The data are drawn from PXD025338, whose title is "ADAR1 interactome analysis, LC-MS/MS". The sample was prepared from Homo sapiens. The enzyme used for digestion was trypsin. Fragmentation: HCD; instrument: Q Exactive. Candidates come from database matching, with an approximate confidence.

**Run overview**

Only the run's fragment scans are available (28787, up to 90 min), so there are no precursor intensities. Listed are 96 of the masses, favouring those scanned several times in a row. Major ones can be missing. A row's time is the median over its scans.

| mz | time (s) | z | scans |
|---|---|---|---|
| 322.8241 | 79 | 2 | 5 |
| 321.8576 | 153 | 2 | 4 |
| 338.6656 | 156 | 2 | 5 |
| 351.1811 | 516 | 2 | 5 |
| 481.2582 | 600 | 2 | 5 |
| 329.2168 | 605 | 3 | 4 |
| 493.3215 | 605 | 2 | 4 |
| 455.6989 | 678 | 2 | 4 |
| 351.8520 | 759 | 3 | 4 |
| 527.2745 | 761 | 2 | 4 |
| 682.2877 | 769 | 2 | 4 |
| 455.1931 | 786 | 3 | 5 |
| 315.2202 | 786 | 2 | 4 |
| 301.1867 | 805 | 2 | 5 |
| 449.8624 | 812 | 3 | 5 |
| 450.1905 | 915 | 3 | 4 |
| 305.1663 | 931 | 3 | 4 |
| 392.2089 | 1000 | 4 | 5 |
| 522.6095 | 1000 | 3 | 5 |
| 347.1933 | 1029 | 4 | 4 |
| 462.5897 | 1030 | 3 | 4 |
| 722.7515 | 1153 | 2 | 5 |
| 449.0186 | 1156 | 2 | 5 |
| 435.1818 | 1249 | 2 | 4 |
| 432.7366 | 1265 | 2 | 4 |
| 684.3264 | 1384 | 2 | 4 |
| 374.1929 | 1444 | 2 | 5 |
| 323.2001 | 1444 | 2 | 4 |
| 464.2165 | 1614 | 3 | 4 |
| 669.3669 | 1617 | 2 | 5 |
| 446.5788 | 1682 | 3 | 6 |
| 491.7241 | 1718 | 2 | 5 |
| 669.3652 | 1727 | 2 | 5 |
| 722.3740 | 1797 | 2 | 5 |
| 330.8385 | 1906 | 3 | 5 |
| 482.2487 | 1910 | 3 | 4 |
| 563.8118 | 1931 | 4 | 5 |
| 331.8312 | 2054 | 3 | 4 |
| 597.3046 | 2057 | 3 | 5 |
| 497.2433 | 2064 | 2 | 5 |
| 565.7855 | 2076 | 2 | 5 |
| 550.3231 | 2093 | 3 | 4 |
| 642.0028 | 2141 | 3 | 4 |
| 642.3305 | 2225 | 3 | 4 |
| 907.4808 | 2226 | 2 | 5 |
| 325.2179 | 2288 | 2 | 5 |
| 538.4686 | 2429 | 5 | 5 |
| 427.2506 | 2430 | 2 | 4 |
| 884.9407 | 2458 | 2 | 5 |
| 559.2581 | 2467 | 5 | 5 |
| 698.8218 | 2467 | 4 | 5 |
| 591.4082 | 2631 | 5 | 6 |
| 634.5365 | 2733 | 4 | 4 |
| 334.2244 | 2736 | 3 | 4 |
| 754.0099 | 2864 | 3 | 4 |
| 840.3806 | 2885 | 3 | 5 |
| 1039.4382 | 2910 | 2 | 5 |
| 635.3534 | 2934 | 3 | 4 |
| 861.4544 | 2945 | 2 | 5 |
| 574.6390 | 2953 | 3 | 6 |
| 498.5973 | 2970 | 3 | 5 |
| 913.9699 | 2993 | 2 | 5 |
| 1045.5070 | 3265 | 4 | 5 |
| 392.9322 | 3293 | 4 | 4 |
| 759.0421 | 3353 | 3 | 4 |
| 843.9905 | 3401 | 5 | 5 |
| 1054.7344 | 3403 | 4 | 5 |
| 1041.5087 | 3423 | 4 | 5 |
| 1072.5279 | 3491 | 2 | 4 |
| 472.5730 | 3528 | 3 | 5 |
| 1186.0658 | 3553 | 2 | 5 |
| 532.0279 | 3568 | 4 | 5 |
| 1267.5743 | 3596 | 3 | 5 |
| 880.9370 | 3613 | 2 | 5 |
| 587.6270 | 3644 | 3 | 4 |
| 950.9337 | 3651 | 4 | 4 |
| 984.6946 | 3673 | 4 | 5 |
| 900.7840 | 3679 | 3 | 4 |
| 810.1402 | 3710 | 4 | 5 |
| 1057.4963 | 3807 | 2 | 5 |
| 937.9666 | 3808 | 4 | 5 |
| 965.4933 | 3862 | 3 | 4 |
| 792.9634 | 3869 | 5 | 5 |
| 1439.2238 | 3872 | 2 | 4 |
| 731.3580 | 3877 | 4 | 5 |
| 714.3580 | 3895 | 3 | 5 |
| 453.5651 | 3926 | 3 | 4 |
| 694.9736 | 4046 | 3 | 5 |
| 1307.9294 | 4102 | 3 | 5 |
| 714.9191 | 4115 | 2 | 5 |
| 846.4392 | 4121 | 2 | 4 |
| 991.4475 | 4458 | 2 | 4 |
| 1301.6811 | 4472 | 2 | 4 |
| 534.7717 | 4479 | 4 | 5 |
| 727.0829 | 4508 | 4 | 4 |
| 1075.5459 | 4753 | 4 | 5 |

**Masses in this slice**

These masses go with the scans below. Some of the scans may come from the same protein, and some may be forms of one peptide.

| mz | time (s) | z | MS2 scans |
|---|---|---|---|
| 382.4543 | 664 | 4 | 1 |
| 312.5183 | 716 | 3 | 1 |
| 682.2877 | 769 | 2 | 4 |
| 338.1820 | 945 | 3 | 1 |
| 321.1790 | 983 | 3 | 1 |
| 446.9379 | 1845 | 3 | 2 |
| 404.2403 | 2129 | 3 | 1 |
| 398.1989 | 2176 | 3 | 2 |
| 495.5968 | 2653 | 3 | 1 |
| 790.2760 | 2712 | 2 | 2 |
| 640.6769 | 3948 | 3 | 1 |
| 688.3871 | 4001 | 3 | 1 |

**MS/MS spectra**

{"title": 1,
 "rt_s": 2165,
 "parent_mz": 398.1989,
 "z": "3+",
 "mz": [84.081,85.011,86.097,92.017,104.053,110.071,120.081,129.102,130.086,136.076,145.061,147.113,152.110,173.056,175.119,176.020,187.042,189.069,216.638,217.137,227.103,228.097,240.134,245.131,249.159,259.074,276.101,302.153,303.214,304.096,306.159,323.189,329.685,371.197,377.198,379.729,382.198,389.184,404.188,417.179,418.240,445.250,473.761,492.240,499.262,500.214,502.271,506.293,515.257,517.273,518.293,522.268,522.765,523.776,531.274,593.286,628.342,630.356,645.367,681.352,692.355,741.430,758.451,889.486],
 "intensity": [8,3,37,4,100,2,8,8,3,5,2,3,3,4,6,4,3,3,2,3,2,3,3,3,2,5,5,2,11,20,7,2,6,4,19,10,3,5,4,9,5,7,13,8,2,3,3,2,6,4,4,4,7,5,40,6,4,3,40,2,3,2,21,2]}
Potential peptides: unassigned

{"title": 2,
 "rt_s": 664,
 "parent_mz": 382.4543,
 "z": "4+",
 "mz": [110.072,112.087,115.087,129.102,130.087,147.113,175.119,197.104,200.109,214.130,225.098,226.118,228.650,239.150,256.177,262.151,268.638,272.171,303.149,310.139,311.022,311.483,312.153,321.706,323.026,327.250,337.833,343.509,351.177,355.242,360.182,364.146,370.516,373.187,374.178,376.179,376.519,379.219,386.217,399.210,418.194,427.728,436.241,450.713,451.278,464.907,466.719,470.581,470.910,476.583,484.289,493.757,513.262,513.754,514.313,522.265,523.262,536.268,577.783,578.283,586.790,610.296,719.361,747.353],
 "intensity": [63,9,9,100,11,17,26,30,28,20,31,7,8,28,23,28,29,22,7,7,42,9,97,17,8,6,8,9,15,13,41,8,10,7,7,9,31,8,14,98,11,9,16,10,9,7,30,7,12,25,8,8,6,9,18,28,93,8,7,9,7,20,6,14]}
Potential peptides: no reliable match

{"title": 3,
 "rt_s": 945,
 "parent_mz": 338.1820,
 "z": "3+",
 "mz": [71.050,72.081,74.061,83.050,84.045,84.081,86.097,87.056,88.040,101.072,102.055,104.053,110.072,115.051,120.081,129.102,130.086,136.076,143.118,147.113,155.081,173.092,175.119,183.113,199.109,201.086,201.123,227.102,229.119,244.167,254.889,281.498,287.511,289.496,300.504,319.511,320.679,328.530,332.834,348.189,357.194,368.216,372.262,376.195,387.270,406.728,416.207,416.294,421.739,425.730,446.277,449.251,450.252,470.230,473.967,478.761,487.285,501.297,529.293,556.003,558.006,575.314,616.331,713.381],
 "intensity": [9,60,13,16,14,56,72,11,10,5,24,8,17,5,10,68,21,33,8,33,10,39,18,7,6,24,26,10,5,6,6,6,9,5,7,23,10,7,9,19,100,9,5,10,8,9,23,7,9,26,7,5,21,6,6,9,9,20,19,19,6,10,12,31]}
Potential peptides:
1. AEVPEDKPK: 0.99
Source protein: Heat shock 70 kDa protein 4L (HSPA4L, O95757)
Fragment matches: immonium V at 72.081, y1++ at 74.061, immonium E-H2O at 84.045, immonium K-NH3 at 84.081, immonium D at 88.040, immonium E at 102.055, y1-H2O at 129.102, y1-NH3 at 130.086, y1 at 147.113, a2 at 173.092, b2 at 201.086, y2 at 244.167, y6-H2O++ at 348.189, y6++ at 357.194, y3 at 372.262, y7++ at 406.728, y4 at 487.285, y5 at 616.331, y6 at 713.381

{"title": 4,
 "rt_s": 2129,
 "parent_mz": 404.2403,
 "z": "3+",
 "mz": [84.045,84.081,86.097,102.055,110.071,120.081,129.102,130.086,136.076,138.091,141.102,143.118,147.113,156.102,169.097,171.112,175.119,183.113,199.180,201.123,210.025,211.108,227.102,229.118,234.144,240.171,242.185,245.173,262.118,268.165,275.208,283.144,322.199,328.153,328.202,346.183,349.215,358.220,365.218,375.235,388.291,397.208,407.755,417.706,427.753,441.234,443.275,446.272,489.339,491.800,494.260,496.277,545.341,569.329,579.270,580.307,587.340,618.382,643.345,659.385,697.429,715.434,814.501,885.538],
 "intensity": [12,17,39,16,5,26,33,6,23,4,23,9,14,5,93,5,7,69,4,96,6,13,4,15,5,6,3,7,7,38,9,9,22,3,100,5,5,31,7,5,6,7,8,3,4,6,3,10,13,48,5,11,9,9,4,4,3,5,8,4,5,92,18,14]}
Potential peptides:
1. EVPAVPETLKK: 0.99
Source protein: Large ribosomal subunit protein uL30 (RPL7, P18124)
Fragment matches: immonium E-H2O at 84.045, immonium K-NH3 at 84.081, immonium L/I at 86.097, a1 at 102.055, y1-H2O at 129.102, y1-NH3 at 130.086, PA-CO internal at 141.102, AV-CO internal at 143.118, y1 at 147.113, PA internal at 169.097, AV internal at 171.112, a2 at 201.123, b2-H2O at 211.108, PE internal at 227.102, b2 at 229.118, LK internal at 242.185, y4++ at 245.173, VPA internal at 268.165, y2 at 275.208, PET internal at 328.153, y9+++ at 328.202, y6-H2O++ at 349.215, y6++ at 358.220, PAVP internal at 365.218, y3 at 388.291, b4 at 397.208, y7++ at 407.755, PETL internal at 441.234, y8++ at 443.275, y4 at 489.339, y9++ at 491.800, PAVPE internal at 494.260, b5 at 496.277, PETLK internal at 569.329, y5 at 618.382, y6-H2O at 697.429, y6 at 715.434, y7 at 814.501, y8 at 885.538

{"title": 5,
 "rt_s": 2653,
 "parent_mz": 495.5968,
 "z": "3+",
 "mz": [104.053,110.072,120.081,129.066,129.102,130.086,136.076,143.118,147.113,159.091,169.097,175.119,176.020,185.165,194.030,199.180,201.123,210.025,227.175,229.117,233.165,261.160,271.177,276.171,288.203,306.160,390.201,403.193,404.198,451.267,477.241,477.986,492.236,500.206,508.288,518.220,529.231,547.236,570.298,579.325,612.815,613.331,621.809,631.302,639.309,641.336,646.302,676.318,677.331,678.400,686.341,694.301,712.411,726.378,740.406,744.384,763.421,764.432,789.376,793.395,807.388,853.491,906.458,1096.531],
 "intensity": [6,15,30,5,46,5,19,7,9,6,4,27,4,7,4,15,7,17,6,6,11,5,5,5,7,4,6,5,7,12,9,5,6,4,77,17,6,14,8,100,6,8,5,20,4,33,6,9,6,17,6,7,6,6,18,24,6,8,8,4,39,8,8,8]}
Potential peptides:
1. IFKSDSEVAGYIR: 0.99
Source protein: Probable serine carboxypeptidase CPVL (CPVL, Q9H3G5)
Fragment matches: immonium F at 120.081, AG internal at 129.066, immonium Y at 136.076, y1 at 175.119, EV-CO internal at 201.123, EV internal at 229.117, a2 at 233.165, b2 at 261.160, y2-NH3 at 271.177, FK internal at 276.171, y2 at 288.203, b7++ at 404.198, y3 at 451.267, y4 at 508.288, y5 at 579.325, y11++ at 612.815, y6 at 678.400, b7-H2O at 789.376, b7 at 807.388, b8 at 906.458, y10 at 1096.531

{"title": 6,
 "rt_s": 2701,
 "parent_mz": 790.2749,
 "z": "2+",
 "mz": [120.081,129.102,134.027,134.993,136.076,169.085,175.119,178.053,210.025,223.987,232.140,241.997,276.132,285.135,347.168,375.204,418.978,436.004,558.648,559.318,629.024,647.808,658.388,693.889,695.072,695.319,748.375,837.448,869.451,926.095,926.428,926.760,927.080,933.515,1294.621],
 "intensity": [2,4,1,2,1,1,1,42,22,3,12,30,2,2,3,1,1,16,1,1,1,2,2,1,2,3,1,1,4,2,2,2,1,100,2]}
Potential peptides: no confident match

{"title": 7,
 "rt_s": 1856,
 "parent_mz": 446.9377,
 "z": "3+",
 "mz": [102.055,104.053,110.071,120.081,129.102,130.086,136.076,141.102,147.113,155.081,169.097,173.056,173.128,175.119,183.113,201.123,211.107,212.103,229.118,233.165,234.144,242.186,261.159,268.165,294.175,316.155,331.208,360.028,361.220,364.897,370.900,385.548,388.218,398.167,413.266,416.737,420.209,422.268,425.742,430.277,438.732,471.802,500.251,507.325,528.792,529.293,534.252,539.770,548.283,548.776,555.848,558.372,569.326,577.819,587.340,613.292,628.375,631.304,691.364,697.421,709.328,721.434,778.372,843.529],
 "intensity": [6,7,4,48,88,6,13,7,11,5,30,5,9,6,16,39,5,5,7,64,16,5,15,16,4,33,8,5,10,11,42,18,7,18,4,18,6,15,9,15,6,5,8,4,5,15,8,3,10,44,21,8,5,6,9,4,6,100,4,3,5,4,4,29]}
Against scan 4, the neutral mass is about 128.09 Da heavier. Shared peaks include scan 4's b2 and y1. Shifted by that mass, divided by the ion's charge: that scan's y6 to 843.529 (y7 here), y6++ to 422.268 (y7++ here), y7++ to 471.802 (y8++ here), y8++ to 507.325 (y9++ here), y9++ to 555.848 (y10++ here).
Potential peptides:
1. EVPAVPETLKKK: 0.90
Source protein: Large ribosomal subunit protein uL30 (RPL7, P18124)
Fragment matches: a1 at 102.055, y1-H2O at 129.102, y1-NH3 at 130.086, y1 at 147.113, a2 at 201.123, b2-H2O at 211.107, b2 at 229.118, y10+++ at 370.900, y7-H2O++ at 413.266, y7++ at 422.268, y8++ at 471.802, y9++ at 507.325, y10++ at 555.848, y7 at 843.529

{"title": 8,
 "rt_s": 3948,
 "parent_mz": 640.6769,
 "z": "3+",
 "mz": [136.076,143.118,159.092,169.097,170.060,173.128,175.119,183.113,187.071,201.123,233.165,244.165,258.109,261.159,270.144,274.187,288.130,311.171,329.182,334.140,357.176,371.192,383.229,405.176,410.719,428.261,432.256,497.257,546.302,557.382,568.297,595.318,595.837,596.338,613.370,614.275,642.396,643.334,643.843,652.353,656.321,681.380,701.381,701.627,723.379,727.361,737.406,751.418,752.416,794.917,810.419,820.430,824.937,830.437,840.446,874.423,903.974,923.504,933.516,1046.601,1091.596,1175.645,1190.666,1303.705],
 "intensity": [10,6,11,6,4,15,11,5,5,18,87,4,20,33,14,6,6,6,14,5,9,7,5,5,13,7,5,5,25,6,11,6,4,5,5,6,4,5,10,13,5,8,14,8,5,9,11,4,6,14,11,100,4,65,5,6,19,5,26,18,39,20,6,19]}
Potential peptides:
1. LFADAVQELLPQYKER: 0.99
Source protein: DNA replication licensing factor MCM7 (MCM7, P33993)
Fragment matches: immonium Y at 136.076, y1 at 175.119, AD internal at 187.071, a2 at 233.165, QE internal at 258.109, b2 at 261.159, FAD internal at 334.140, VQE internal at 357.176, QEL internal at 371.192, FADA internal at 405.176, y6++ at 410.719, y3 at 432.256, y4 at 595.318, y10-NH3++ at 643.843, y10++ at 652.353, y5 at 723.379, y12++ at 737.406, y13++ at 794.917, y6 at 820.430, y14++ at 830.437, b8 at 874.423, y15++ at 903.974, y7 at 933.516, y8 at 1046.601, y9 at 1175.645, y10 at 1303.705

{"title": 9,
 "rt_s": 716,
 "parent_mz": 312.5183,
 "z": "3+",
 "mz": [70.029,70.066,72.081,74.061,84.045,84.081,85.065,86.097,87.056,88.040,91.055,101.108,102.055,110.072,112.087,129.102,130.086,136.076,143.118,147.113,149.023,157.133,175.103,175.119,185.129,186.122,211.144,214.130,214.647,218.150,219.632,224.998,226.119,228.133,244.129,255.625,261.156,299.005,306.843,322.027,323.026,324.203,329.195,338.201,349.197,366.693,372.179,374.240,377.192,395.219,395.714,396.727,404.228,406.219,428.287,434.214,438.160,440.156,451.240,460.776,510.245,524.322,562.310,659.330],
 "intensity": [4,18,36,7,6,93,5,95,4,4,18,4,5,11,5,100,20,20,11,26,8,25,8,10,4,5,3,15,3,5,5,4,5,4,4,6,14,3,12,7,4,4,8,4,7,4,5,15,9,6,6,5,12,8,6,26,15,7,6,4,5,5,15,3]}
Potential peptides:
1. RGYGKINK: 0.99
Source protein: Large ribosomal subunit protein uL30 (RPL7, P18124)
Fragment matches: y1++ at 74.061, immonium K-NH3 at 84.081, immonium L/I at 86.097, immonium N at 87.056, immonium K at 101.108, immonium R-NH3 at 112.087, y1-H2O at 129.102, y1-NH3 at 130.086, immonium Y at 136.076, y1 at 147.113, b2 at 214.130, y2-NH3 at 244.129, y2 at 261.156, prec-NH3+++ at 306.843, b6-H2O++ at 329.195, b6++ at 338.201, a3 at 349.197, y3 at 374.240, b3 at 377.192, b7++ at 395.219, a4 at 406.219, b4 at 434.214, b5 at 562.310

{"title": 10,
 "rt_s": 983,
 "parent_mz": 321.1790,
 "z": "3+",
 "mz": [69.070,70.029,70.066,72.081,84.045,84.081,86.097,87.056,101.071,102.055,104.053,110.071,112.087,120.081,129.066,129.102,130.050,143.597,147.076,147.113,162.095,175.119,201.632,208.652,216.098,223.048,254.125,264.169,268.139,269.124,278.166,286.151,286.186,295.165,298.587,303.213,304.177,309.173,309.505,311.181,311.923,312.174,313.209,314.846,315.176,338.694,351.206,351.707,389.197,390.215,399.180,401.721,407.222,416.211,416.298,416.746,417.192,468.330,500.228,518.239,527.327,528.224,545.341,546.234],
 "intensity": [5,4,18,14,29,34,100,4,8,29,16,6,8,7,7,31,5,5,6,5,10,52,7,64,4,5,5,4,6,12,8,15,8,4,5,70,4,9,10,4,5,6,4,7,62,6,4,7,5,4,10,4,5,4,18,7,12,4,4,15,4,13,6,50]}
Potential peptides:
1. REMEKLR: 0.80
2. REMELKR: 0.10
These differ by one swap of neighbours.
Source protein: E3 ubiquitin-protein ligase UBR5 (UBR5, O95071), if the peptide is right
Fragment matches (first sequence): immonium E-H2O at 84.045, immonium K-NH3 at 84.081, immonium L/I at 86.097, immonium E at 102.055, immonium M at 104.053, immonium R-NH3 at 112.087, y1 at 175.119, y3++ at 208.652, y4-H2O++ at 264.169, b2-H2O at 268.139, b2-NH3 at 269.124, b2 at 286.151, prec-H2O+++ at 315.176, y5++ at 338.694, a3 at 389.197, b3-H2O at 399.180, y3 at 416.298, b3 at 417.192, a4 at 518.239, y4-H2O at 527.327, b4-H2O at 528.224, y4 at 545.341, b4 at 546.234

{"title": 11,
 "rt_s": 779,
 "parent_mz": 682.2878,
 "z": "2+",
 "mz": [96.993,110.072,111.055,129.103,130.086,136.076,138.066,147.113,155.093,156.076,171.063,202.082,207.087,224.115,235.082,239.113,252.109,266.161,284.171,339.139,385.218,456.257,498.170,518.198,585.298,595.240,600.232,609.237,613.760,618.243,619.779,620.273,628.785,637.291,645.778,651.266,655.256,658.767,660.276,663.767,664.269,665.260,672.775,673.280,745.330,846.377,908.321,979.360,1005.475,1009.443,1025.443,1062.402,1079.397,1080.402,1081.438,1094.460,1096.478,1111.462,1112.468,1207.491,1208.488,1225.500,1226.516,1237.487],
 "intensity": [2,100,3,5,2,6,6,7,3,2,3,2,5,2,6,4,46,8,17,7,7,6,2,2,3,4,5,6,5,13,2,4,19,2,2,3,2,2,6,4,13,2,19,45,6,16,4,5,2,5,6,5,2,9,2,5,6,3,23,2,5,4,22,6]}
Potential peptides: no confident match

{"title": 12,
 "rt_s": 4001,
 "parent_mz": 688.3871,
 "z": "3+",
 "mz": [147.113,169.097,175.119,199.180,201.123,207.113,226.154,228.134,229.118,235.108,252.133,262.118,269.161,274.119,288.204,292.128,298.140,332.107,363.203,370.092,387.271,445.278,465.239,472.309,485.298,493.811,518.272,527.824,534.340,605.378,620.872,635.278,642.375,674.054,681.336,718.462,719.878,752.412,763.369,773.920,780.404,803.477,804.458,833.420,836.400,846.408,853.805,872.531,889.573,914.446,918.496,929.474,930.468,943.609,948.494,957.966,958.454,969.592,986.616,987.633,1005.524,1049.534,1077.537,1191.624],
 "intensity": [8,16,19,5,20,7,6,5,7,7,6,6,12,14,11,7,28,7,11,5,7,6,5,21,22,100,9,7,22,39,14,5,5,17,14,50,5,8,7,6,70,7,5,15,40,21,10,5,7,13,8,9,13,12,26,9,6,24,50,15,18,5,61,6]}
Potential peptides:
1. KAGNFYVPAEPK[+43.0058]LAFVIR: 0.90
Source protein: Large ribosomal subunit protein uL30 (RPL7, P18124)
Fragment matches: PA internal at 169.097, y1 at 175.119, NF internal at 262.118, PK[+43.0058] internal at 269.161, y2 at 288.204, PAE internal at 298.140, y3 at 387.271, y8-NH3++ at 485.298, y8++ at 493.811, b5 at 518.272, y4 at 534.340, y5 at 605.378, y11++ at 642.375, b6 at 681.336, y6 at 718.462, a7 at 752.412, b7 at 780.404, y7-NH3 at 872.531, b9 at 948.494, y8-NH3 at 969.592, y8 at 986.616, b10 at 1077.537

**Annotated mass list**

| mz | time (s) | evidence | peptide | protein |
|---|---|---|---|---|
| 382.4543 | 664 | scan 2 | not assigned | - |
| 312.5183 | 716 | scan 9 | RGYGKINK | RPL7 |
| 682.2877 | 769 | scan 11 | not assigned | - |
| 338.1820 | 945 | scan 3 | AEVPEDKPK | HSPA4L |
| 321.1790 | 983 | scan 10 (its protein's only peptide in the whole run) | REMEKLR (uncertain) | UBR5, if the peptide is right (rests on one peptide) |
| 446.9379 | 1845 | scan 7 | EVPAVPETLKKK | RPL7 |
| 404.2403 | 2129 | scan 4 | EVPAVPETLKK | RPL7 |
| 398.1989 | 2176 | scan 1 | not assigned | - |
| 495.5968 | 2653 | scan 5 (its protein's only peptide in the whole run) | IFKSDSEVAGYIR | CPVL (rests on one peptide) |
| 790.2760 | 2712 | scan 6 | not assigned | - |
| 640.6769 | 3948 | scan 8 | LFADAVQELLPQYKER | MCM7 |
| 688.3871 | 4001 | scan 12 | KAGNFYVPAEPK[+43.0058]LAFVIR | RPL7 |

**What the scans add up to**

- Scans 4, 7, 9 and 12: 4 peptides of Large ribosomal subunit protein uL30 (RPL7, P18124). These scans cover residues 10-21, 77-94 and 157-164 of its 248 residues.